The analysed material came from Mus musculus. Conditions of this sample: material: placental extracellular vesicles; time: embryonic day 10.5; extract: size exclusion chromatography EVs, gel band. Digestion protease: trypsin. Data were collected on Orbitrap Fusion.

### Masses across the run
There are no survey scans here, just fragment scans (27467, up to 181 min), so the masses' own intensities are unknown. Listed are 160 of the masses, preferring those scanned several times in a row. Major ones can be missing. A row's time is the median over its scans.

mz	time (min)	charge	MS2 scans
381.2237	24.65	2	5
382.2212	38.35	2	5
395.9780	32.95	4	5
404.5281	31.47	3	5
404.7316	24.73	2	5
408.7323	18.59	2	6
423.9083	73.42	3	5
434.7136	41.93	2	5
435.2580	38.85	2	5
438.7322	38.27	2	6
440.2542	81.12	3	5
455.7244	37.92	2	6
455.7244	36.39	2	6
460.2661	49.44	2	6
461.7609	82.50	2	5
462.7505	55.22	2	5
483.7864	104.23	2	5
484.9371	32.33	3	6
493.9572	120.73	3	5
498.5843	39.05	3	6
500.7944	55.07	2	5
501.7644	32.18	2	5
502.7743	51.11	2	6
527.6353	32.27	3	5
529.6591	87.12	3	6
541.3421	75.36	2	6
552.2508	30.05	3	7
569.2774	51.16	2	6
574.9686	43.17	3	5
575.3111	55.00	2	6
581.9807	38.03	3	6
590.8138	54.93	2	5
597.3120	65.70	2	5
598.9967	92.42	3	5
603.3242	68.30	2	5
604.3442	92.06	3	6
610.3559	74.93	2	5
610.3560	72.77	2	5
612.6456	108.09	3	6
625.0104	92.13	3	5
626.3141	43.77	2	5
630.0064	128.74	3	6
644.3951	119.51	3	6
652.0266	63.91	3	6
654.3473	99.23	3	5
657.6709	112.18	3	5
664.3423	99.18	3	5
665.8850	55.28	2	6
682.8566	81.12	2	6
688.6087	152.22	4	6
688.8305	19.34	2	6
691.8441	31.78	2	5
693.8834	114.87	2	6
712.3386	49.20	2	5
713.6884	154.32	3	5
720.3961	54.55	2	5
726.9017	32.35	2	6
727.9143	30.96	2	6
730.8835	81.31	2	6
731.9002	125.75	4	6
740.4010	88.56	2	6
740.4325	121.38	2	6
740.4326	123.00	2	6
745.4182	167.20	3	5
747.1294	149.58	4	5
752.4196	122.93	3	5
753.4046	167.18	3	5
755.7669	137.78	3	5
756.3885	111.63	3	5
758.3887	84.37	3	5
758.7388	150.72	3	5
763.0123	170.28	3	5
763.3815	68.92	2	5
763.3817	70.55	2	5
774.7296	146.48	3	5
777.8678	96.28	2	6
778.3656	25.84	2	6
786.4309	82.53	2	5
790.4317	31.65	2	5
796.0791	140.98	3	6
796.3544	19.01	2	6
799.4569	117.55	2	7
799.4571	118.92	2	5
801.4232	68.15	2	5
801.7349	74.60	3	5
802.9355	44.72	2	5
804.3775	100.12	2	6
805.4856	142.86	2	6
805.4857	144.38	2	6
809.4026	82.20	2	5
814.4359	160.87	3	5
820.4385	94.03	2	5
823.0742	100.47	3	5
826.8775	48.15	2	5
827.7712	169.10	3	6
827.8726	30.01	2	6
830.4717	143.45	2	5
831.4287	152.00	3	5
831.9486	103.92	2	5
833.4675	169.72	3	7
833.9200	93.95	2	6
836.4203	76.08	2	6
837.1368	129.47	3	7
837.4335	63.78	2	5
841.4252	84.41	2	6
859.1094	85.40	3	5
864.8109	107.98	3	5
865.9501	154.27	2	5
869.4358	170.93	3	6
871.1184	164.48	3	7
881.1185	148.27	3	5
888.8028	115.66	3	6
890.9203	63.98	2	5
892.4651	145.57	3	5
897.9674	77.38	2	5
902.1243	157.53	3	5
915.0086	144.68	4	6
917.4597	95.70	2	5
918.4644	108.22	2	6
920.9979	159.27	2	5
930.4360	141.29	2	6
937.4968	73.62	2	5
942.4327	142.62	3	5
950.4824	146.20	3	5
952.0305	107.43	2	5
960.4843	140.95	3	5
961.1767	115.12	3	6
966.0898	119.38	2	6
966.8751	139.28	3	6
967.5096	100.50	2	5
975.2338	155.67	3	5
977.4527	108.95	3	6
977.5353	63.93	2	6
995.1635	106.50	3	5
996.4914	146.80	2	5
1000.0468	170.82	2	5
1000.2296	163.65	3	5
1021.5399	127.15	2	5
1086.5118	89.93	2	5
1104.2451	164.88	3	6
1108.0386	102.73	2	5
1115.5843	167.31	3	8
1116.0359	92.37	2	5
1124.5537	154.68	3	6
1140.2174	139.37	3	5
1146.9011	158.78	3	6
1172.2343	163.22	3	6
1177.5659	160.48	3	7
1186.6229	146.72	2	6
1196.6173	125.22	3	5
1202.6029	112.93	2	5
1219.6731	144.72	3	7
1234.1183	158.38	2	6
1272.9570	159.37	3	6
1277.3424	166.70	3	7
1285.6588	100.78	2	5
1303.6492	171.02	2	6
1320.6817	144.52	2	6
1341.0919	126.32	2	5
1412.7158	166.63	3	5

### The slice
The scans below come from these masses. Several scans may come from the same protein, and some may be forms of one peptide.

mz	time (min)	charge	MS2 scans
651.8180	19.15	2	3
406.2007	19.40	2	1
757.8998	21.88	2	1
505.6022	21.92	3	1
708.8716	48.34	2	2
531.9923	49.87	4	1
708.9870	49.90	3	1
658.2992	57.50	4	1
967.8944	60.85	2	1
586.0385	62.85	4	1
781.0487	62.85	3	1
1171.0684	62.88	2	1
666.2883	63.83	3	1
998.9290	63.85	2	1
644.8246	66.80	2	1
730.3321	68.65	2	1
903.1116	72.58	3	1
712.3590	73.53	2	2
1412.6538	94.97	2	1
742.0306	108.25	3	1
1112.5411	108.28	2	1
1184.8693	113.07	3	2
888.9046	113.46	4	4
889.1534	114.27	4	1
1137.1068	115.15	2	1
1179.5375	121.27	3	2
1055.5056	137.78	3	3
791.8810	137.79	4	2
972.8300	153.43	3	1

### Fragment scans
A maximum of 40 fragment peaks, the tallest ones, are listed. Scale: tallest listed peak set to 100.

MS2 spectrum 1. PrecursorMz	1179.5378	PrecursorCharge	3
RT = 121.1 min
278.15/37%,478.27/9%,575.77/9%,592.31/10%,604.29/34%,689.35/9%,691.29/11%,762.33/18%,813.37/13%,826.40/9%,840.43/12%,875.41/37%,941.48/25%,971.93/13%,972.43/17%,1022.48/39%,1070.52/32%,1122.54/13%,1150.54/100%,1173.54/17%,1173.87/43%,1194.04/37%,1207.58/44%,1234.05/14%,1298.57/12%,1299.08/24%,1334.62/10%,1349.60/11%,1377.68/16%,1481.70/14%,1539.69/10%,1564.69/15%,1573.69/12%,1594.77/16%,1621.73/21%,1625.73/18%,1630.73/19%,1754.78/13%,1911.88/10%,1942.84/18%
Leading candidate: FRC[+58.0055]PEALFQPSFLGMESC[+58.0055]GIHETTFNSIMK - 90%
Protein: Actin, cytoplasmic 2 (Actg1, P63260) (or a close relative)
Fragment assignments:
1150.54: b9
1207.58: y10
1173.87: p-NH3+++
1022.48: b8
1194.04: y21++
278.15: y2
875.41: b7
604.29: y10++
1070.52: y9
941.48: y8
1299.08: b22++ iso1
1621.73: b28-NH3++
1625.73: y14
1942.84: y17
972.43: y17++ iso1
1173.54: p-H2O+++
1594.77: b13
1377.68: y12
1564.69: b27-H2O++
1481.70: b12
1234.05: b21++
813.37: y14++
1754.78: y15
971.93: y17++
1122.54: a9
840.43: y7
1573.69: b27++
1298.57: b22++
691.29: b5
1911.88: b16
1334.62: b11
592.31: y5
575.77: b9++
478.27: y4
826.40: b14++
689.35: y12++

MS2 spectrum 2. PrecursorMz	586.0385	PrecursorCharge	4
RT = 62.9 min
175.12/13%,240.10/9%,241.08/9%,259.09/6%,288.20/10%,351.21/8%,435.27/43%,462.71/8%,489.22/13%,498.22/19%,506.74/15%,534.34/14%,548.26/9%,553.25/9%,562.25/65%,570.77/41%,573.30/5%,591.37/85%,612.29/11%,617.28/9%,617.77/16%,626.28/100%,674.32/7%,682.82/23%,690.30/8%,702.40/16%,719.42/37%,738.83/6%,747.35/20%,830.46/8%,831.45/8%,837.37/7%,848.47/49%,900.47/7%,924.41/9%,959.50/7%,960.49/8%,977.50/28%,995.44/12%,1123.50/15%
Leading candidate: ATGHGEHFSAQQLEEQGVFLR - 99%
Protein: Uridylate-specific endoribonuclease (Endou, Q3V188)
Fragment assignments:
626.28: b12++
591.37: y5
562.25: b11++
848.47: y7
435.27: y3
719.42: y6
977.50: y8
682.82: b13++
747.35: b14++
498.22: b10++
617.77: b12-NH3++
702.40: y6-NH3
1123.50: b11
534.34: y4
175.12: y1
489.22: b10-H2O++
995.44: b10
288.20: y2
617.28: b12-H2O++
241.08: int(EE-H2O)
960.49: y8-NH3
462.71: b9++
831.45: y7-NH3
830.46: y7-H2O
690.30: b7
837.37: b8
674.32: b13-NH3++
259.09: int(EE)
738.83: b14-NH3++

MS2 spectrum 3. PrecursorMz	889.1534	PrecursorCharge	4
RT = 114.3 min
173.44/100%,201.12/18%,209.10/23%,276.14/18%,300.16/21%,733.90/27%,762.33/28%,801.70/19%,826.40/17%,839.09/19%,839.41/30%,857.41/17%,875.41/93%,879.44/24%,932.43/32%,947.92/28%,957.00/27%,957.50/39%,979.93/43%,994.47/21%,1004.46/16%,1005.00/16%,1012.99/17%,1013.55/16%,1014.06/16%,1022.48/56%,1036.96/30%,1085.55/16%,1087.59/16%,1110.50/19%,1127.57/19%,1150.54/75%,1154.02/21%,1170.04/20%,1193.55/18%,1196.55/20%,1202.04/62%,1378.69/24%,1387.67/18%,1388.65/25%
Leading candidate: FRC[+58.0055]PEALFQPSFLGMESC[+58.0055]GIHETTFNSIM[+15.9949]K isolated at M+1 - 60%; else something unlisted - 40%
Protein: Actin, cytoplasmic 2 (Actg1, P63260) (or a close relative), if the peptide is right
Fragment assignments:
875.41: b7
1150.54: b9
1202.04: y21++
1022.48: b8
979.93: y17++
839.41: y7-NH3
762.33: b6
947.92: b16-NH3++
994.47: a8
1170.04: y21-CH4SO++
801.70: y21+++
276.14: y2-H2O
201.12: int(SI)
857.41: b7-H2O
826.40: b14++
1004.46: b8-H2O

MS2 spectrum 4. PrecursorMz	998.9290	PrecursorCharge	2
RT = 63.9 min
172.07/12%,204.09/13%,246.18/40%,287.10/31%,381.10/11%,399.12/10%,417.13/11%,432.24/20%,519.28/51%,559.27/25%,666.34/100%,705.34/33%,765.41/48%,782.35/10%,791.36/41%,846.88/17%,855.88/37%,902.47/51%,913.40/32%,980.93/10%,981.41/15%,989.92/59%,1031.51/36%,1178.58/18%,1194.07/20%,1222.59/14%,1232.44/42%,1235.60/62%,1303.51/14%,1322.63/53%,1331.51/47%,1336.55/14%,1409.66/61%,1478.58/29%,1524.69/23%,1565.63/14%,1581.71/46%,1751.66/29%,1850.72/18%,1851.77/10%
Leading candidate: GNDEGDSSGFEHVFSGEVK - 99%
Protein: Uridylate-specific endoribonuclease (Endou, Q3V188)
Fragment assignments:
666.34: y6
1235.60: y11
1409.66: y13
989.92: p-H2O++
1322.63: y12
519.28: y5
902.47: y8
765.41: y7
1331.51: b13
1581.71: y15
1232.44: b12
791.36: y15++
246.18: y2
855.88: y16++
1031.51: y9
705.34: y13++
913.40: y17++
287.10: b3
1478.58: b14
1751.66: b17
1524.69: y14
432.24: y4
1850.72: b18
1178.58: y10
846.88: y16-H2O++
1565.63: b15
1303.51: a13
172.07: b2
417.13: int(DEGD)
399.12: b4-NH3
782.35: y15-H2O++

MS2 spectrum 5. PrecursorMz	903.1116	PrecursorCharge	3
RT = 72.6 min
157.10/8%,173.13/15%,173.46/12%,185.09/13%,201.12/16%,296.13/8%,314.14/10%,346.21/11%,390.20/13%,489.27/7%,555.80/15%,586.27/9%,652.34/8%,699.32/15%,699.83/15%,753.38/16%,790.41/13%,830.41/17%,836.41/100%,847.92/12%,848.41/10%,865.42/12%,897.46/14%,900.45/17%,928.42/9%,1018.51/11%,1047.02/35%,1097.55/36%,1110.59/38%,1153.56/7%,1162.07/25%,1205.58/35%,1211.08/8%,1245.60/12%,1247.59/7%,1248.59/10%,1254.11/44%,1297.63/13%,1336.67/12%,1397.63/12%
Leading candidate: ISPSETGNQVDRSPEPLFTYVNEK - 99%
Protein: Uridylate-specific endoribonuclease (Endou, Q3V188)
Fragment assignments:
836.41: y22+++
1254.11: y22++
1110.59: y9
1097.55: y19++
1205.58: y21++
1047.02: y18++
1162.07: y20++
900.45: y7
201.12: b2
753.38: y6
555.80: y9++
173.13: a2
897.46: y15++
185.09: int(SP)
390.20: y3
790.41: y13++
1297.63: y23++
865.42: y23+++
1245.60: y22-NH3++
1336.67: y11
1018.51: y17++
314.14: int(PSE)
296.13: int(PSE-H2O)
652.34: y5
157.10: int(SP-CO)
489.27: y4
1153.56: y20-NH3++

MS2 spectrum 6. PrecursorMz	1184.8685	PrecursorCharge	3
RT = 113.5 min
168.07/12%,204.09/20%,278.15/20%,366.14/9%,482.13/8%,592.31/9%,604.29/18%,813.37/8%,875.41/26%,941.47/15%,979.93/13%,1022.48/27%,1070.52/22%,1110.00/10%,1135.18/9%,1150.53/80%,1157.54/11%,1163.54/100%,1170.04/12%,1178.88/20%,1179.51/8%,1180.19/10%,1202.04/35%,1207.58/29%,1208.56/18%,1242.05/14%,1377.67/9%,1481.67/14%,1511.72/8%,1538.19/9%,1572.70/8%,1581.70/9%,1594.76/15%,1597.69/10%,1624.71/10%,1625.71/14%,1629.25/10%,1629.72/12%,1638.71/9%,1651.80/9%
Relative to scan 1, the neutral mass is about 15.99 Da heavier. Recurring here: that scan's y5, y8, y9, y10, y10++, y12, y14 and y14++. Moved by the same mass, divided by the ion's charge: scan 1's b21++ to 1242.05, b27++ to 1581.70, y17++ to 979.93, y21++ to 1202.04.
Leading candidate: FRC[+58.0055]PEALFQPSFLGM[+15.9949]ESC[+58.0055]GIHETTFNSIMK - 90%
Protein: Actin, cytoplasmic 2 (Actg1, P63260) (or a close relative)
Fragment assignments:
1163.54: p-CH4SO+++
1150.53: b9
1202.04: y21++
1207.58: y10
1022.48: b8
875.41: b7
1070.52: y9
278.15: y2
1178.88: p-H2O+++
604.29: y10++
1594.76: b13
941.47: y8
1481.67: b12
1625.71: y14
1242.05: b21++
979.93: y17++
1629.72: b28-NH3++
1170.04: y21-CH4SO++
1629.25: b28-H2O++
1110.00: y19++
1377.67: y12
1538.19: b26++
1651.80: b14
1581.70: b27++
592.31: y5
813.37: y14++
1572.70: b27-H2O++

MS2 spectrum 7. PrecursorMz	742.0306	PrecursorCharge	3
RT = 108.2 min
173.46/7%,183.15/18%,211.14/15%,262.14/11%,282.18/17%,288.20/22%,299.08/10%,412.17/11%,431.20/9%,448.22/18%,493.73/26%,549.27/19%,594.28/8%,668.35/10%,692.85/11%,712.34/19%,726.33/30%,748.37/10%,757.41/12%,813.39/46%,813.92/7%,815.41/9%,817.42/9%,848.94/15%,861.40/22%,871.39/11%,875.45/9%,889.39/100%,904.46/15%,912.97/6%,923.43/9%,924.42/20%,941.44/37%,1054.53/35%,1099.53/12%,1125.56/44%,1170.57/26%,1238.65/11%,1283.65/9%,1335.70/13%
Leading candidate: C[+58.0055]HLSLGGYPLAIQTYTWDK - 90%
Protein: Uridylate-specific endoribonuclease (Endou, Q3V188)
Fragment assignments:
889.39: b8
813.39: y6
1125.56: y9
941.44: y7
1054.53: y8
726.33: b7
493.73: b9++
1170.57: b11
861.40: a8
924.42: y7-NH3
549.27: y4
712.34: y5
183.15: int(PL-CO)
448.22: y3
282.18: int(PLA)
211.14: int(PL)
1335.70: y11
1099.53: b10
1238.65: y10
412.17: b3
262.14: y2
871.39: b8-H2O
748.37: b14-NH3++
299.08: b2
668.35: y11++
1283.65: b12
923.43: y7-H2O
594.28: b5-H2O

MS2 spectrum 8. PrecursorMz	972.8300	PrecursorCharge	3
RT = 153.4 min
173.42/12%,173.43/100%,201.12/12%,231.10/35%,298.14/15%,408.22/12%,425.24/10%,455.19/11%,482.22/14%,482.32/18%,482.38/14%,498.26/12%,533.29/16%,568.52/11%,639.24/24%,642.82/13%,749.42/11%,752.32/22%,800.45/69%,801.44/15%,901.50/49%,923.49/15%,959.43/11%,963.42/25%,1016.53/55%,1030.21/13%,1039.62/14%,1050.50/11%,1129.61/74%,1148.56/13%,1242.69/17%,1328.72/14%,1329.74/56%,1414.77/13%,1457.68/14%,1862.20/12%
Leading candidate: FMC[+58.0055]AQLPNPVLDSISIIDTPGILSGEK - 90%
Protein: EH domain-containing protein 1 (Ehd1, Q9WVK4)
Fragment assignments:
1129.61: y11
800.45: y8
1329.74: y13
1016.53: y10
901.50: y9
963.42: b8
639.24: b5
752.32: b6
1242.69: y12
533.29: y5
801.44: y8 iso1
1457.68: b13-NH3
201.12: int(SI)
408.22: int(PNPV)
425.24: int(PVLD)

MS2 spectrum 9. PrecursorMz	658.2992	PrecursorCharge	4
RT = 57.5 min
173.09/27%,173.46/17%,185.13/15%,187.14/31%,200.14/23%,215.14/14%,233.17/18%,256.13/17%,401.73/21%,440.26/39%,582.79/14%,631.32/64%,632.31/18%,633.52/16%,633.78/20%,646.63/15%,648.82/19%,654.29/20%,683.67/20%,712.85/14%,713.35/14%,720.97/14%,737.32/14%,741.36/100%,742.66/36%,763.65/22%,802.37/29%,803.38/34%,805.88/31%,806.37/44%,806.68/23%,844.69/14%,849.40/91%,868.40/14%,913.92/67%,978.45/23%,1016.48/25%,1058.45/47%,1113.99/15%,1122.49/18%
Leading candidate: TATLQC[+58.0055]QESEGYPRPHYSWYR - 90%
Protein: Junctional adhesion molecule C (Jam3, Q9D8B7)
Fragment assignments:
741.36: y11++
849.40: y13++
913.92: y14++
631.32: y9++
1058.45: y16++
806.37: y12++ iso1
187.14: int(TL-CO)
805.88: y12++
173.09: b2
1122.49: y17++
256.13: b3-H2O
582.79: y8++
713.35: y10++ iso1
712.85: y10++
215.14: int(TL)

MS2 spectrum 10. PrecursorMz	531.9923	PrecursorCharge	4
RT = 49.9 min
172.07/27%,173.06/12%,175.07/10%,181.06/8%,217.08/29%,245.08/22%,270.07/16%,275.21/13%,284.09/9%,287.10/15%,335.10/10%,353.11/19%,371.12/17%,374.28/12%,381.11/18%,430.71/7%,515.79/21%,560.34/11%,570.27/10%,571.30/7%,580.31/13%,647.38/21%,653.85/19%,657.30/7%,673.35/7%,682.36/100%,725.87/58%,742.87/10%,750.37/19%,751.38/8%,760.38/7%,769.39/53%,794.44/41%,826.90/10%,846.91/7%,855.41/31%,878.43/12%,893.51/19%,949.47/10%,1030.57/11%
Compared with scan 4, this peptide measures about 128.10 Da heavier. Recurring here: that scan's b2 and b3. Shifted by that mass: that scan's y2 to 374.28 (y3 here), y4 to 560.34 (y5 here), y5 to 647.38 (y6 here), y6 to 794.44 (y7 here), y7 to 893.51 (y8 here).
Leading candidate: GNDEGDSSGFEHVFSGEVKK - 99%
Protein: Uridylate-specific endoribonuclease (Endou, Q3V188)
Fragment assignments:
682.36: y12++
725.87: y13++
769.39: y14++
794.44: y7
855.41: y16++
217.08: int(DE-CO)
172.07: b2
245.08: int(DE)
647.38: y6
515.79: y9++
893.51: y8
653.85: y11++
270.07: b3-NH3
287.10: b3
275.21: y2
580.31: y10++
374.28: y3
173.06: int(GD)
1030.57: y9
560.34: y5
175.07: int(SS)
826.90: y15++
673.35: y12-H2O++
760.38: y14-H2O++

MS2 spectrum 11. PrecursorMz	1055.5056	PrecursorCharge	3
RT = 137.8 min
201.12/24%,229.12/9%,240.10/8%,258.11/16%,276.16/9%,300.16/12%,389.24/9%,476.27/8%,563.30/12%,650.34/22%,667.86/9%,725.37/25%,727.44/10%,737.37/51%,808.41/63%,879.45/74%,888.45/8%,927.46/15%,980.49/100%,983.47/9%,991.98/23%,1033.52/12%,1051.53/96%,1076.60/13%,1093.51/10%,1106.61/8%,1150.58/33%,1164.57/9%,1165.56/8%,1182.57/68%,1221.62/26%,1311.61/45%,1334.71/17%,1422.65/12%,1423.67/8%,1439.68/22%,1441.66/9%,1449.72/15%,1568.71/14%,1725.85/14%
Leading candidate: DIKEKLC[+58.0055]YVALDFEQEMATAASSSSLEK - 90%
Protein: Actin, cytoplasmic 2 (Actg1, P63260) (or a close relative)
Fragment assignments:
980.49: y10
1051.53: b8
879.45: y9
1182.57: y12
808.41: y8
737.37: y7
1311.61: y13
1150.58: b9
1221.62: b10
725.37: b12++
201.12: a2
991.98: b16++
650.34: y6
1439.68: y14
1334.71: b11
258.11: int(EQ)
927.46: b15++
1449.72: b12
1568.71: y15
1725.85: b14
1422.65: y14-NH3
563.30: y5
1033.52: b8-H2O
300.16: int(ALD)
727.44: b6
229.12: b2
276.16: y2
667.86: b11++
389.24: y3
983.47: b16-NH3++
1164.57: y12-H2O
240.10: int(EQ-H2O)
888.45: b7
1165.56: y12-NH3
476.27: y4
1423.67: y14-NH3 iso1

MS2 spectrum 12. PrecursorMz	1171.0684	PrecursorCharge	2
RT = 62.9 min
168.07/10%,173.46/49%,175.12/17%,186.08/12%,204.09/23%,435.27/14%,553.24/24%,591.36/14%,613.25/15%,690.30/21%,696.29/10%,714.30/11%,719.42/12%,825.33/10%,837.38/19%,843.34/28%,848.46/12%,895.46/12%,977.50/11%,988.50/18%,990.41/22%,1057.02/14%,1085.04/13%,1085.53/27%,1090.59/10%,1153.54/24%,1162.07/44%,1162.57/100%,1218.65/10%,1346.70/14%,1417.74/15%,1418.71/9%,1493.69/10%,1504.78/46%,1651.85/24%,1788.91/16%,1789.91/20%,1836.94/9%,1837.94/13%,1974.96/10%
Same neutral mass as scan 2, at another charge and at about the same time. Shared peaks include that scan's b7, b8, y1, y3, y5, y6, y7 and y8.
Leading candidate: ATGHGEHFSAQQLEEQGVFLR - 99%
Protein: Uridylate-specific endoribonuclease (Endou, Q3V188)
Fragment assignments:
1162.57: p-NH3++
1504.78: y13
1162.07: p-H2O++
1085.53: y19++ iso1
1651.85: y14
553.24: b6
690.30: b7
1789.91: y15 iso1
837.38: b8
175.12: y1
1788.91: y15
1417.74: y12
1346.70: y11
435.27: y3
591.36: y5
1085.04: y19++
719.42: y6
848.46: y7
977.50: y8
1090.59: y9
1974.96: y17
1218.65: y10
1493.69: b14

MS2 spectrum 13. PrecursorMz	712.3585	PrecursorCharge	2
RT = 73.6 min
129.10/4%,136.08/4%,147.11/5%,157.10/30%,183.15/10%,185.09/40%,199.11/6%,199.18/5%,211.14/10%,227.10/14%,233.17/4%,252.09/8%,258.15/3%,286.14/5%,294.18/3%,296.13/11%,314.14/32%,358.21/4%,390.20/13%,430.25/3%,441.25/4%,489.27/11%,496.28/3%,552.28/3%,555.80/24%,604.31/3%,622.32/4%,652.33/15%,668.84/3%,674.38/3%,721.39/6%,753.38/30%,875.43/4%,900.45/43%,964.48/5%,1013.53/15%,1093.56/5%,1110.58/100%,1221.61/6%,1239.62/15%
Against scan 5, this peptide measures about 1283.61 Da lighter. Shared peaks include scan 5's y3, y4, y5, y6, y7, y9 and y9++.
Leading candidate: SPEPLFTYVNEK - 99%
Protein: Uridylate-specific endoribonuclease (Endou, Q3V188)
Fragment assignments:
1110.58: y9
900.45: y7
185.09: b2
314.14: b3
157.10: a2
753.38: y6
555.80: y9++
652.33: y5
1013.53: y8
1239.62: y10
227.10: int(PE)
390.20: y3
489.27: y4
296.13: b3-H2O
211.14: int(PL)
183.15: int(PL-CO)
1221.61: y10-H2O
721.39: int(PLFTYV)
199.11: int(PE-CO)
1093.56: y9-NH3
286.14: a3
147.11: y1
136.08: immonium Y
622.32: int(PLFTY)
129.10: y1-H2O
358.21: int(PLF)
668.84: y11++
258.15: y2-H2O

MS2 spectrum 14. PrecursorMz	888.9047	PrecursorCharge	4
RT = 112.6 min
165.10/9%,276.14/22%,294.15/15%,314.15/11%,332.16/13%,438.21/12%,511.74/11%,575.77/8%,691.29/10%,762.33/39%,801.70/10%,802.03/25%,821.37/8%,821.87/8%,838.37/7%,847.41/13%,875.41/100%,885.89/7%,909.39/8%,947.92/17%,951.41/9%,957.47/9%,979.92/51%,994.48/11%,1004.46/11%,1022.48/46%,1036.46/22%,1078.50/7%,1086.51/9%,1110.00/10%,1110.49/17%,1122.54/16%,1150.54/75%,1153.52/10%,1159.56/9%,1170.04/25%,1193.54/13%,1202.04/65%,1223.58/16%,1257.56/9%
The same neutral mass as scan 6, in a different charge state. A modification may sit on another residue here, which would move the fragments between the two sites. Recurring here: that scan's b7, b8, b9, y17++, y19++ and y21++.
Leading candidate: FRC[+58.0055]PEALFQPSFLGMESC[+58.0055]GIHETTFNSIM[+15.9949]K - 90%
Protein: Actin, cytoplasmic 2 (Actg1, P63260) (or a close relative)
Fragment assignments:
875.41: b7
1150.54: b9
1202.04: y21++
979.92: y17++
1022.48: b8
762.33: b6
802.03: y21+++ iso1
1170.04: y21-CH4SO++
276.14: y2-H2O
1036.46: y18++
1110.49: y19++ iso1
947.92: b16-NH3++
1122.54: a9
1223.58: y10
294.15: y2
847.41: a7
1193.54: y21-NH3++
332.16: int(PSF)
438.21: b7++
511.74: b8++
1004.46: b8-H2O
994.48: a8
314.15: int(PSF-H2O)
691.29: b5
801.70: y21+++
1153.52: y20++
1110.00: y19++
957.47: y8
951.41: y16++
1086.51: y9
1257.56: y22-NH3++
575.77: b9++
821.87: y14++ iso1
821.37: y14++
885.89: y15++

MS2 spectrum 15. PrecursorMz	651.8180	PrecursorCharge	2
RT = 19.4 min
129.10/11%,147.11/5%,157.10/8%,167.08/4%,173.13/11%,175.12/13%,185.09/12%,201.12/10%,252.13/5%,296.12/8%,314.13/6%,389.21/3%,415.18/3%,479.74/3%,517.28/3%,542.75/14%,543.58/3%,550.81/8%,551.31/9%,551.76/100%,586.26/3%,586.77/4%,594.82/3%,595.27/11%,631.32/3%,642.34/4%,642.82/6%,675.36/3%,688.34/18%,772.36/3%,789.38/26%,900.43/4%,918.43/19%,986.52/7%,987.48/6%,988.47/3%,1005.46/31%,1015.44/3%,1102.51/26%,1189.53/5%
Relative to scan 5, this peptide measures about 1404.69 Da lighter. The peaks in common include scan 5's b2. Shifted by that mass, divided by the ion's charge: scan 5's y22++ to 551.76 (y10++ here), y23++ to 595.27 (y11++ here).
Leading candidate: ISPSETGNQVDR - 99%
Protein: Uridylate-specific endoribonuclease (Endou, Q3V188)
Fragment assignments:
551.76: y10++
1005.46: y9
789.38: y7
1102.51: y10
918.43: y8
688.34: y6
542.75: y10-H2O++
175.12: y1
185.09: int(SP)
173.13: a2
595.27: y11++
201.12: b2
296.12: int(PSE-H2O)
157.10: int(SP-CO)
314.13: int(PSE)
167.08: int(SP-H2O)
900.43: y8-H2O
586.77: y11-NH3++
415.18: int(PSET)
389.21: y3
631.32: y5
517.28: y4
772.36: y7-NH3

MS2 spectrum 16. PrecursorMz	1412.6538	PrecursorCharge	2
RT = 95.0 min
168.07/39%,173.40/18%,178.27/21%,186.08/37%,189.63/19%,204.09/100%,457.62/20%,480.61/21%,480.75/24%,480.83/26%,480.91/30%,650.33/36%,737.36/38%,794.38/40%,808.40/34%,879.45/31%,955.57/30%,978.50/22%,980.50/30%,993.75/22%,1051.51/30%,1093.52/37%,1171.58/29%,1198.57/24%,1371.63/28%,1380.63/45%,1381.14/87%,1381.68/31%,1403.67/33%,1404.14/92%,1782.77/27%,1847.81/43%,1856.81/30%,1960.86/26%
Relative to scan 11, this peptide measures about 340.20 Da lighter. Recurring here: that scan's y6, y7, y8, y9 and y10.
Leading candidate: EKLC[+58.0055]YVALDFEQEM[+15.9949]ATAASSSSLEK - 90%
Protein: Actin, cytoplasmic 2 (Actg1, P63260) (or a close relative)
Fragment assignments:
1404.14: p-NH3++
1381.14: p-CH4SO++ iso1
1380.63: p-CH4SO++
794.38: b6
737.36: y7
1093.52: b9
650.33: y6
808.40: y8
1403.67: p-H2O++
879.45: y9
1051.51: y11
980.50: y10
1198.57: y12
978.50: b8

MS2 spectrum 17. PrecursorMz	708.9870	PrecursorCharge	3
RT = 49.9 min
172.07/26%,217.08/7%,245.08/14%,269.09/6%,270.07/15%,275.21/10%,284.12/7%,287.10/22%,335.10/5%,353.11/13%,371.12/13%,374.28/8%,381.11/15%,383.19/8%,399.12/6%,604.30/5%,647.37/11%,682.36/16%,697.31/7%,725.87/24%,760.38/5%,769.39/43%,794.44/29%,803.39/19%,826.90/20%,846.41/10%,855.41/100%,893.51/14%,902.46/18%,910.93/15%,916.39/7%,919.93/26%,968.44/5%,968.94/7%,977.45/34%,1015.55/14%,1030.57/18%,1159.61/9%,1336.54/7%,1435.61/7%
The same neutral mass as scan 10, in a different charge state and at about the same time. Recurring here: that scan's y7, y8, y9, y12++, y13++, y14++, y15++ and y16++.
Leading candidate: GNDEGDSSGFEHVFSGEVKK - 99%
Protein: Uridylate-specific endoribonuclease (Endou, Q3V188)
Fragment assignments:
855.41: y16++
769.39: y14++
977.45: y18++
794.44: y7
172.07: b2
919.93: y17++
725.87: y13++
287.10: b3
826.90: y15++
1030.57: y9
682.36: y12++
910.93: y17-H2O++
270.07: b3-NH3
245.08: int(DE)
893.51: y8
647.37: y6
846.41: y16-H2O++
275.21: y2
1159.61: y10
374.28: y3
968.94: y18-NH3++
217.08: int(DE-CO)
399.12: b4-NH3
269.09: b3-H2O
968.44: y18-H2O++
760.38: y14-H2O++

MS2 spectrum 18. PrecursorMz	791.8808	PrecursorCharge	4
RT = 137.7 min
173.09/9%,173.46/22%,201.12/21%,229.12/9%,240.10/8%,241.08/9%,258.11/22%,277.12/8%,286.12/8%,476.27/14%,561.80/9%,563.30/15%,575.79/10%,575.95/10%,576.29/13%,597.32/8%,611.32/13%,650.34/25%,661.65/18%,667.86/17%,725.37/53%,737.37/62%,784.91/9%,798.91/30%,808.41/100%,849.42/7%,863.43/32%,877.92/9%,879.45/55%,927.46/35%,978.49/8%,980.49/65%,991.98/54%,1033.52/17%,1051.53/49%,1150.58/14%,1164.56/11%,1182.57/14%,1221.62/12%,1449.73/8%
Same neutral mass as scan 11, in a different charge state and at about the same time. The peaks in common include scan 11's y4, y5, y6, y7, y8, y9, y10 and y12.
Leading candidate: DIKEKLC[+58.0055]YVALDFEQEMATAASSSSLEK - 90%
Protein: Actin, cytoplasmic 2 (Actg1, P63260) (or a close relative)
Fragment assignments:
808.41: y8
980.49: y10
737.37: y7
879.45: y9
991.98: b16++
725.37: b12++
927.46: b15++
863.43: b14++
798.91: b13++
650.34: y6
258.11: int(EQ)
201.12: a2
661.65: b16+++
667.86: b11++
563.30: y5
1150.58: b9
476.27: y4
1182.57: y12
576.29: b14+++ iso1
611.32: b10++
1221.62: b10
1164.56: y12-H2O
575.79: b9++
575.95: b14+++
229.12: b2
173.09: int(AT)
1449.73: b12
277.12: int(FE)
240.10: int(EQ-H2O)

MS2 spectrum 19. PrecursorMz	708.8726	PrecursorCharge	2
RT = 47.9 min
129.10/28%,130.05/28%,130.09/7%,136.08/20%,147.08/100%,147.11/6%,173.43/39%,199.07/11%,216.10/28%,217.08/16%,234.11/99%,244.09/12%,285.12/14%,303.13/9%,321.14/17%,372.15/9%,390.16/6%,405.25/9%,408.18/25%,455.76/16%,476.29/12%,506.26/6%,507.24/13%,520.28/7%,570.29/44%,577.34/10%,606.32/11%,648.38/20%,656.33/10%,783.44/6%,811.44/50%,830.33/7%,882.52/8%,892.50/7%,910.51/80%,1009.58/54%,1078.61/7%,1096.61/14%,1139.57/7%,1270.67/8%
Leading candidate: KYIATAYVVSSSQ - 99%
Protein: Uridylate-specific endoribonuclease (Endou, Q3V188)
Fragment assignments:
147.08: y1
234.11: y2
910.51: b8
1009.58: b9
811.44: b7
216.10: y2-H2O
130.05: y1-NH3
408.18: y4
648.38: b6
136.08: immonium Y
321.14: y3
455.76: b8++
217.08: y2-NH3
1096.61: b10
507.24: y5
476.29: b4
606.32: y6
577.34: b5
303.13: y3-H2O
405.25: b3
882.52: a8
1270.67: b12
1078.61: b10-H2O
892.50: b8-H2O
390.16: y4-H2O
783.44: a7

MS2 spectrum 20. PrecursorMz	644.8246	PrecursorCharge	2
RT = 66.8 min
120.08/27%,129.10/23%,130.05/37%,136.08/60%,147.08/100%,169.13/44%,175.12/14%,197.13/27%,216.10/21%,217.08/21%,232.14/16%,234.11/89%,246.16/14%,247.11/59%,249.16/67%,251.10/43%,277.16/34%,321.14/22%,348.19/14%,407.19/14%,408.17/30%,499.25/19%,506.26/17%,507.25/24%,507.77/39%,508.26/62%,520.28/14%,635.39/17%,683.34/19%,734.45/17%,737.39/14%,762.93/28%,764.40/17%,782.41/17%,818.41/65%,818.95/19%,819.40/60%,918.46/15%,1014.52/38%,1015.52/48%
Against scan 19, this peptide measures about 128.10 Da lighter. The peaks in common include scan 19's y1, y2, y3, y4 and y5. Shifted by that mass: scan 19's b3 to 277.16 (b2 here), b4 to 348.19 (b3 here), b6 to 520.28 (b5 here), b7 to 683.34 (b6 here), b8 to 782.41 (b7 here).
Leading candidate: YIATAYVVSSSQ - 99%
Protein: Uridylate-specific endoribonuclease (Endou, Q3V188)
Fragment assignments:
147.08: y1
234.11: y2
249.16: a2
136.08: immonium Y
130.05: y1-NH3
277.16: b2
408.17: y4
507.25: y5
321.14: y3
216.10: y2-H2O
217.08: y2-NH3
683.34: b6
782.41: b7
764.40: b7-H2O
407.19: int(ATAY)
348.19: b3
520.28: b5

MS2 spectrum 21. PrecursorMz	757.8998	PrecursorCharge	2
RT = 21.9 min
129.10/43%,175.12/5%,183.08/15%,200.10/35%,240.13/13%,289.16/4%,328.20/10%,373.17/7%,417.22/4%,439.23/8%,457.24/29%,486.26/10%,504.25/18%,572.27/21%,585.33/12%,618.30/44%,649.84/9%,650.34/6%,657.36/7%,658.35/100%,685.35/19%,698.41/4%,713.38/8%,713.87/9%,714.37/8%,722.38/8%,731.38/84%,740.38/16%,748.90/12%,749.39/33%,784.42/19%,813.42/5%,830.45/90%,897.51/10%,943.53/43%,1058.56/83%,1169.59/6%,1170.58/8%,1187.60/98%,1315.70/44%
Leading candidate: AQKEDIVLNSQNR - 99%
Protein: Uridylate-specific endoribonuclease (Endou, Q3V188)
Fragment assignments:
658.35: y11++
1187.60: y10
830.45: y7
731.38: y6
1058.56: y9
618.30: y5
1315.70: y11
943.53: y8
200.10: b2
749.39: p-NH3++
457.24: b4
572.27: b5
784.42: b7
685.35: b6
504.25: y4
183.08: b2-NH3
748.90: p-H2O++
486.26: int(KEDI)
897.51: b8
328.20: b3
713.87: y12-NH3++
649.84: y11-NH3++
722.38: y12++
713.38: y6-H2O
439.23: b4-H2O
714.37: y12-NH3++ iso1
1170.58: y10-NH3
373.17: int(KED)
657.36: a6
650.34: y11-NH3++ iso1
1169.59: y10-H2O
175.12: y1
813.42: y7-NH3
417.22: y3
289.16: y2

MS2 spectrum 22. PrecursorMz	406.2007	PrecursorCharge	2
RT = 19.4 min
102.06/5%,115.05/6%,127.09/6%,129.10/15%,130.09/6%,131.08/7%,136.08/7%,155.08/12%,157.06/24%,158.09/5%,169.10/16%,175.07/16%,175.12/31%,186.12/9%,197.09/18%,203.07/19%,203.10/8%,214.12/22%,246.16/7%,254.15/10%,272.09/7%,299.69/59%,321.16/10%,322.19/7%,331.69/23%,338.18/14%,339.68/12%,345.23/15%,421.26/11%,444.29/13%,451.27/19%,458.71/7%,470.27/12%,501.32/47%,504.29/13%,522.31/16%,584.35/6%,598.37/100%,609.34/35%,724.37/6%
Leading candidate: SDSAIYR - 99%
Protein: Junctional adhesion molecule C (Jam3, Q9D8B7)
Fragment assignments:
609.34: y5
175.12: y1
451.27: y3
203.07: b2
175.07: a2
522.31: y4
338.18: y2
504.29: y4-H2O
321.16: y2-NH3
272.09: b3-H2O
136.08: immonium Y
724.37: y6
158.09: y1-NH3

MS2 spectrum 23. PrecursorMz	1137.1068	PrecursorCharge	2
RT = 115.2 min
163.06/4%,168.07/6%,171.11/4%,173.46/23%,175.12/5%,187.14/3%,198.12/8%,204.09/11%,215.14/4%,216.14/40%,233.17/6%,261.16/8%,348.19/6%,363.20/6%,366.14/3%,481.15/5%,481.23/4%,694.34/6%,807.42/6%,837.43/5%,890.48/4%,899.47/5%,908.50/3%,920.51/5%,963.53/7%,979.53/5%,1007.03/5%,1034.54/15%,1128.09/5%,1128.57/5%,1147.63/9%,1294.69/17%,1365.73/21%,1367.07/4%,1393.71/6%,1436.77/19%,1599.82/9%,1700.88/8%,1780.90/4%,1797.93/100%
Leading candidate: LFSKPTYAAFINLLNNYQR - 99%
Protein: Uridylate-specific endoribonuclease (Endou, Q3V188)
Fragment assignments:
1797.93: y15
216.14: int(SK)
1365.73: y11
1436.77: y12
1294.69: y10
1034.54: y8
1147.63: y9
1599.82: y13
261.16: b2
1700.88: y14
198.12: int(SK-H2O)
963.53: y16++
694.34: y5
348.19: b3
363.20: int(FSK)
233.17: a2
807.42: y6
1007.03: y17++
899.47: y15++
1128.09: p-H2O++
175.12: y1
920.51: y7
979.53: b9
890.48: b8-H2O
1780.90: y15-NH3
908.50: b8

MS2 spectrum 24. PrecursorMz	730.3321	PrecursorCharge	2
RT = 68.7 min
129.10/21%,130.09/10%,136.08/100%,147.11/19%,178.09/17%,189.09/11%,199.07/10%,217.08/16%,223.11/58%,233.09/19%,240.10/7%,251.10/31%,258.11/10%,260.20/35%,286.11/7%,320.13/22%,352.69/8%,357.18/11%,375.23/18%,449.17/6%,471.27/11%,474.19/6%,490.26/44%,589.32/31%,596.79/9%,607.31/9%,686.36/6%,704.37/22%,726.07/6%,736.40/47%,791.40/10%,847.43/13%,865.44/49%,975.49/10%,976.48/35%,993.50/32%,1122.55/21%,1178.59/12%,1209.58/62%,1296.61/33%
Leading candidate: YSSEQEFVDDLK - 99%
Protein: Uridylate-specific endoribonuclease (Endou, Q3V188)
Fragment assignments:
136.08: immonium Y
1209.58: y10
223.11: a2
865.44: y7
736.40: y6
490.26: y4
260.20: y2
976.48: y8-NH3
1296.61: y11
993.50: y8
251.10: b2
589.32: y5
320.13: b3-H2O
1122.55: y9
129.10: y1-H2O
147.11: y1
233.09: b2-H2O
375.23: y3
217.08: int(SE)
847.43: y7-H2O
189.09: int(SE-CO)
975.49: y8-H2O
258.11: int(EQ)
199.07: int(SE-H2O)
130.09: y1-NH3
596.79: y10-NH3++
240.10: int(EQ-H2O)
449.17: b4-H2O
474.19: int(SEQE)

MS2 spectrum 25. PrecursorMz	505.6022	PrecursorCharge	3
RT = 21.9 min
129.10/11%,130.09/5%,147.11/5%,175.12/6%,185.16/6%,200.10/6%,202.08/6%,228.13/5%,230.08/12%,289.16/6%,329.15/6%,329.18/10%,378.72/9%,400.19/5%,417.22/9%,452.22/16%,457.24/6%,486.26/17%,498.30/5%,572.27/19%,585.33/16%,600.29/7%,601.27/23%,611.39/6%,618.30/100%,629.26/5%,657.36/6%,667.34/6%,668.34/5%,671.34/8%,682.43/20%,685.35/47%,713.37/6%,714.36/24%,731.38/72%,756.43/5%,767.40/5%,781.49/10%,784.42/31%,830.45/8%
Same neutral mass as scan 21, in a different charge state and at about the same time. The peaks in common include scan 21's b6, b7, y1, y2, y3, y5, y6 and y7.
Leading candidate: AQKEDIVLNSQNR - 99%
Protein: Uridylate-specific endoribonuclease (Endou, Q3V188)
Fragment assignments:
618.30: y5
731.38: y6
685.35: b6
784.42: b7
714.36: y6-NH3
601.27: y5-NH3
572.27: b5
486.26: int(KEDI)
417.22: y3
830.45: y7
600.29: y5-H2O
657.36: a6
175.12: y1
713.37: y6-H2O
200.10: b2
289.16: y2
667.34: b6-H2O
457.24: b4
202.08: int(NS)
400.19: y3-NH3
668.34: b6-H2O iso1
756.43: a7
767.40: b7-NH3
228.13: int(LN)

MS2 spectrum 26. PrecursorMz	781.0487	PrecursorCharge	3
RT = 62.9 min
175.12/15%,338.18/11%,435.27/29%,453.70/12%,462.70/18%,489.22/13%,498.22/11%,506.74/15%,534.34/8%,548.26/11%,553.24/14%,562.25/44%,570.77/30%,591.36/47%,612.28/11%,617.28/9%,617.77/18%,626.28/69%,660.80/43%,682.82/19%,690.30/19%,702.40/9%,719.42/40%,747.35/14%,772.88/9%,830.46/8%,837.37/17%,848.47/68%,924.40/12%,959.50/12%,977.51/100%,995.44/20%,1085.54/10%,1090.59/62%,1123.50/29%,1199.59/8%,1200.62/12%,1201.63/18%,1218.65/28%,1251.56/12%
Same neutral mass as scan 2, in a different charge state and at about the same time. The peaks in common include that scan's b14++, y1, y3, y4, y5, y6, y7 and y8.
Leading candidate: ATGHGEHFSAQQLEEQGVFLR - 99%
Protein: Uridylate-specific endoribonuclease (Endou, Q3V188)
Fragment assignments:
977.51: y8
626.28: b12++
848.47: y7
1090.59: y9
591.36: y5
562.25: b11++
719.42: y6
1123.50: b11
435.27: y3
1218.65: y10
995.44: b10
682.82: b13++
690.30: b7
1201.63: y10-NH3
462.70: b9++
617.77: b12-NH3++
837.37: b8
175.12: y1
747.35: b14++
553.24: b6
489.22: b10-H2O++
924.40: b9
453.70: b9-H2O++
1251.56: b12
498.22: b10++
617.28: b12-H2O++
702.40: y6-NH3
534.34: y4
830.46: y7-H2O

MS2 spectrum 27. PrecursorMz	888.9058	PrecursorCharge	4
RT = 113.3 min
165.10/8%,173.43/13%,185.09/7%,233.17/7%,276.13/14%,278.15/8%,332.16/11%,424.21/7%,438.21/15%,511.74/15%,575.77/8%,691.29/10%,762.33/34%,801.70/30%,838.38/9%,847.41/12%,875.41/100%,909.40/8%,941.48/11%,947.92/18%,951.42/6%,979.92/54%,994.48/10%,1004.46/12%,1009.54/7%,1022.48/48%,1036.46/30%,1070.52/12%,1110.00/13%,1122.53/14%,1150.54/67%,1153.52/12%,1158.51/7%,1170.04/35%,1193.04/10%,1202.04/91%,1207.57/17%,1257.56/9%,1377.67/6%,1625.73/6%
Same precursor as scan 14. A modification may sit on another residue here, which would move the fragments between the two sites. Shared peaks include scan 14's b9++, y16++, y17++, y18++, y19++, y20++, y21++ and y21+++.
Leading candidate: FRC[+58.0055]PEALFQPSFLGM[+15.9949]ESC[+58.0055]GIHETTFNSIMK - 90%
Protein: Actin, cytoplasmic 2 (Actg1, P63260) (or a close relative)
Fragment assignments:
875.41: b7
1202.04: y21++
1150.54: b9
979.92: y17++
1022.48: b8
1170.04: y21-CH4SO++
762.33: b6
801.70: y21+++
1036.46: y18++
947.92: y17-CH4SO++
1207.57: y10
511.74: b8++
438.21: b7++
1122.53: a9
276.13: int(FQ)
1110.00: y19++
1153.52: y20++
1070.52: y9
1004.46: b8-H2O
847.41: a7
941.48: y8
332.16: int(PSF)
994.48: a8
1193.04: y21-H2O++
691.29: b5
1257.56: y22-NH3++
575.77: b9++
278.15: y2
185.09: int(PS)
951.42: y16++
1377.67: y12
1625.73: y14

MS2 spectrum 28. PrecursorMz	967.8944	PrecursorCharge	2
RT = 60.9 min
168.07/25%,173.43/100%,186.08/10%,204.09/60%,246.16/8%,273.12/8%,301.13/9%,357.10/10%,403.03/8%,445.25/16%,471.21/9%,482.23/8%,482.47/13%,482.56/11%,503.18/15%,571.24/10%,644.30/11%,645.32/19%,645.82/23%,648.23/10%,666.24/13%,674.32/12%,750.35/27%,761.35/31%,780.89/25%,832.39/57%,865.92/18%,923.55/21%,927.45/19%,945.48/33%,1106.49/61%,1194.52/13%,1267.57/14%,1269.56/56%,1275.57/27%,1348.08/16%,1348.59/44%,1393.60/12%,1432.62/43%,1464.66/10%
Leading candidate: DDSGQYYC[+58.0055]IASNDAGAAR - 90%
Protein: Junctional adhesion molecule C (Jam3, Q9D8B7)
Fragment assignments:
1106.49: y11
832.39: y9
1269.56: y12
1432.62: y13
945.48: y10
761.35: y8
445.25: y5
503.18: b5
666.24: b6
674.32: y7
357.10: b4-H2O
273.12: int(SGQ)
246.16: y2

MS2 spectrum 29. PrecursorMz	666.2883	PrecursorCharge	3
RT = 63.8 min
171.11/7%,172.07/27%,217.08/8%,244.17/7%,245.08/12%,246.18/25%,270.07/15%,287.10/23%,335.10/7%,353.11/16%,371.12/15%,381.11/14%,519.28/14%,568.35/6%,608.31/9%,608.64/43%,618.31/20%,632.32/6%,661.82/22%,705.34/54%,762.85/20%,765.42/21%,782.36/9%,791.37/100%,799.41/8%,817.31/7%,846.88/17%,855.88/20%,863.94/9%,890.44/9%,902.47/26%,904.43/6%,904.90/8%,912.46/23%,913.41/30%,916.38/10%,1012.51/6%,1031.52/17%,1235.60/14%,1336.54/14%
Same neutral mass as scan 4, at another charge and at about the same time. Recurring here: that scan's y5, y7, y8, y9, y11, y13++, y15++ and y16++.
Leading candidate: GNDEGDSSGFEHVFSGEVK - 99%
Protein: Uridylate-specific endoribonuclease (Endou, Q3V188)
Fragment assignments:
791.37: y15++
705.34: y13++
172.07: b2
902.47: y8
246.18: y2
287.10: b3
661.82: y12++
765.42: y7
762.85: y14++
855.88: y16++
618.31: y11++
846.88: y16-H2O++
1031.52: y9
270.07: b3-NH3
1235.60: y11
519.28: y5
245.08: int(DE)
782.36: y15-H2O++
217.08: int(DE-CO)

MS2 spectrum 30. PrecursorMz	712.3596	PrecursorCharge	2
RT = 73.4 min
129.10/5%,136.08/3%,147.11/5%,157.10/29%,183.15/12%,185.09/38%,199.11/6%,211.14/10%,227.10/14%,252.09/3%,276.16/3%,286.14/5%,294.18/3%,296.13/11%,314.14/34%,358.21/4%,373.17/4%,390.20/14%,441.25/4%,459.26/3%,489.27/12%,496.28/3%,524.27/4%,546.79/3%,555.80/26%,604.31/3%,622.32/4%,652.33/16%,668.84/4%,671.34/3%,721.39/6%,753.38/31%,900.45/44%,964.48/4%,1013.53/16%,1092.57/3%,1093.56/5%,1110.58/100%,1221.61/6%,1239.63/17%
Same precursor as scan 13 and at about the same time. Recurring here: scan 13's y5, y6, y7, y8, y9, y9++, y10 and y11++.
Leading candidate: SPEPLFTYVNEK - 99%
Protein: Uridylate-specific endoribonuclease (Endou, Q3V188)
Fragment assignments:
1110.58: y9
900.45: y7
185.09: b2
314.14: b3
753.38: y6
157.10: a2
555.80: y9++
1239.63: y10
1013.53: y8
652.33: y5
227.10: int(PE)
390.20: y3
183.15: int(PL-CO)
489.27: y4
296.13: b3-H2O
211.14: int(PL)
1221.61: y10-H2O
721.39: int(PLFTYV)
199.11: int(PE-CO)
147.11: y1
1093.56: y9-NH3
129.10: y1-H2O
286.14: a3
358.21: int(PLF)
622.32: int(PLFTY)
668.84: y11++
524.27: b5
373.17: y3-NH3
496.28: a5
136.08: immonium Y
546.79: y9-H2O++
1092.57: y9-H2O
276.16: y2
459.26: int(PLFT)
671.34: b6

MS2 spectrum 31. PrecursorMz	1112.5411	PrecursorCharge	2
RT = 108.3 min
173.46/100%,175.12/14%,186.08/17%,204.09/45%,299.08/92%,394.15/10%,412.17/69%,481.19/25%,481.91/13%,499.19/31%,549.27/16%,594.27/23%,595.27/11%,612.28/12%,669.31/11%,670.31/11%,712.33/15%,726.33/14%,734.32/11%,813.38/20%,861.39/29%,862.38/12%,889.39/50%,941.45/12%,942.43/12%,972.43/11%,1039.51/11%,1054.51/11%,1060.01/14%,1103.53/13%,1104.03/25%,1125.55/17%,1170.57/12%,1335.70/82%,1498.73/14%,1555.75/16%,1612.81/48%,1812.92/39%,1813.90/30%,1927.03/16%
The same neutral mass as scan 7, in a different charge state and at about the same time. Shared peaks include scan 7's b11, y4, y5, y6, y7, y8, y9 and y11.
Leading candidate: C[+58.0055]HLSLGGYPLAIQTYTWDK - 90%
Protein: Uridylate-specific endoribonuclease (Endou, Q3V188)
Fragment assignments:
299.08: b2
1335.70: y11
412.17: b3
889.39: b8
1612.81: y14
1812.92: y16
499.19: b4
1813.90: y16 iso1
861.39: a8
1104.03: p-NH3++
481.19: b4-H2O
594.27: b5-H2O
813.38: y6
1125.55: y9
549.27: y4
712.33: y5
726.33: b7
1103.53: p-H2O++
941.45: y7
1170.57: b11
862.38: a8 iso1
612.28: b5
1054.51: y8
669.31: b6
595.27: b5-H2O iso1
1039.51: b18++
394.15: b3-H2O

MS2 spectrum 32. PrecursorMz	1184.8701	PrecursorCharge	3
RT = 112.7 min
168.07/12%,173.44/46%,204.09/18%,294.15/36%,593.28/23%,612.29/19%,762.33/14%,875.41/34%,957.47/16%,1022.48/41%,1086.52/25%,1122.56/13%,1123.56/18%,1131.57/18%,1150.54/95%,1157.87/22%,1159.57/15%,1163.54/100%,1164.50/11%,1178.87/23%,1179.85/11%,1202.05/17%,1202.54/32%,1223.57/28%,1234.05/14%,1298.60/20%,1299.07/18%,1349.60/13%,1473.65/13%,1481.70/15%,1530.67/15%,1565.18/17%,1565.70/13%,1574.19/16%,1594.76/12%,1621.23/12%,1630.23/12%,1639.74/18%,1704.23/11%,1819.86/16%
The same neutral mass as scan 14, in a different charge state and at about the same time. Shared peaks include that scan's b7, b8, b9, y2, y8, y9, y10 and y21++.
Leading candidate: FRC[+58.0055]PEALFQPSFLGMESC[+58.0055]GIHETTFNSIM[+15.9949]K - 90%
Protein: Actin, cytoplasmic 2 (Actg1, P63260) (or a close relative)
Fragment assignments:
1163.54: p-CH4SO+++
1150.54: b9
1022.48: b8
294.15: y2
875.41: b7
1202.54: y21++ iso1
1223.57: y10
1086.52: y9
1178.87: p-H2O+++
1298.60: b22++
612.29: y10++
1202.05: y21++
1565.18: b27-NH3++
957.47: y8
1159.57: y10-CH4SO
1481.70: b12
762.33: b6
1234.05: b21++
1565.70: b27-NH3++ iso1
1630.23: b28++
1594.76: b13
1621.23: b28-H2O++

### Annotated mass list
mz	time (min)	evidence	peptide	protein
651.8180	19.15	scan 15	ISPSETGNQVDR	Endou
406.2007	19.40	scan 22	SDSAIYR	Jam3
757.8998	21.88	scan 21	AQKEDIVLNSQNR	Endou
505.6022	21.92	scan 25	AQKEDIVLNSQNR	Endou
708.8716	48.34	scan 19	KYIATAYVVSSSQ	Endou
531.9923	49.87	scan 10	GNDEGDSSGFEHVFSGEVKK	Endou
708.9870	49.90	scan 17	GNDEGDSSGFEHVFSGEVKK	Endou
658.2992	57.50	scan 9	TATLQC[+58.0055]QESEGYPRPHYSWYR	Jam3
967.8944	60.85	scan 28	DDSGQYYC[+58.0055]IASNDAGAAR	Jam3
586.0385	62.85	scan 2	ATGHGEHFSAQQLEEQGVFLR	Endou
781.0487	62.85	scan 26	ATGHGEHFSAQQLEEQGVFLR	Endou
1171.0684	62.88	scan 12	ATGHGEHFSAQQLEEQGVFLR	Endou
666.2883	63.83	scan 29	GNDEGDSSGFEHVFSGEVK	Endou
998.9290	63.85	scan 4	GNDEGDSSGFEHVFSGEVK	Endou
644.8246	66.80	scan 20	YIATAYVVSSSQ	Endou
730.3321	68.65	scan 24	YSSEQEFVDDLK	Endou
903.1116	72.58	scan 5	ISPSETGNQVDRSPEPLFTYVNEK	Endou
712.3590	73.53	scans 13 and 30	SPEPLFTYVNEK	Endou
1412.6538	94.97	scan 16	EKLC[+58.0055]YVALDFEQEM[+15.9949]ATAASSSSLEK	Actg1 (or a close relative)
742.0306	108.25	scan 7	C[+58.0055]HLSLGGYPLAIQTYTWDK	Endou
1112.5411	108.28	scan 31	C[+58.0055]HLSLGGYPLAIQTYTWDK	Endou
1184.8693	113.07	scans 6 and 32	FRC[+58.0055]PEALFQPSFLGM[+15.9949]ESC[+58.0055]GIHETTFNSIMK	Actg1 (or a close relative)
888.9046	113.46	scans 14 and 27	FRC[+58.0055]PEALFQPSFLGMESC[+58.0055]GIHETTFNSIM[+15.9949]K	Actg1 (or a close relative)
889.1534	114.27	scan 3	FRC[+58.0055]PEALFQPSFLGMESC[+58.0055]GIHETTFNSIM[+15.9949]K isolated at M+1 (uncertain)	Actg1 (or a close relative), if the peptide is right
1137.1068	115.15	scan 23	LFSKPTYAAFINLLNNYQR	Endou
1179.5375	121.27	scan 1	FRC[+58.0055]PEALFQPSFLGMESC[+58.0055]GIHETTFNSIMK	Actg1 (or a close relative)
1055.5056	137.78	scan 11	DIKEKLC[+58.0055]YVALDFEQEMATAASSSSLEK	Actg1 (or a close relative)
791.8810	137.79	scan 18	DIKEKLC[+58.0055]YVALDFEQEMATAASSSSLEK	Actg1 (or a close relative)
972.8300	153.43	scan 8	FMC[+58.0055]AQLPNPVLDSISIIDTPGILSGEK	Ehd1

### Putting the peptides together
- Scans 1, 6, 11, 14, 16, 18, 27 and 32: 3 peptides of Actin, cytoplasmic 2 (Actg1, P63260). These scans cover residues 211-238 and 255-284 of its 375 residues. Each could also come from a close relative. Scan 3 may belong here too.
- Scans 2, 4, 5, 7, 10, 12, 13, 15, 17, 19, 20, 21, 23, 24, 25, 26, 29, 30 and 31: 12 peptides of Uridylate-specific endoribonuclease (Endou, Q3V188). These scans cover residues 157-233, 254-265, 275-294, 374-392 and 400-412 of its 412 residues.
- Scans 9, 22 and 28: 3 peptides of Junctional adhesion molecule C (Jam3, Q9D8B7). These scans cover residues 108-114, 155-175 and 212-229 of its 310 residues.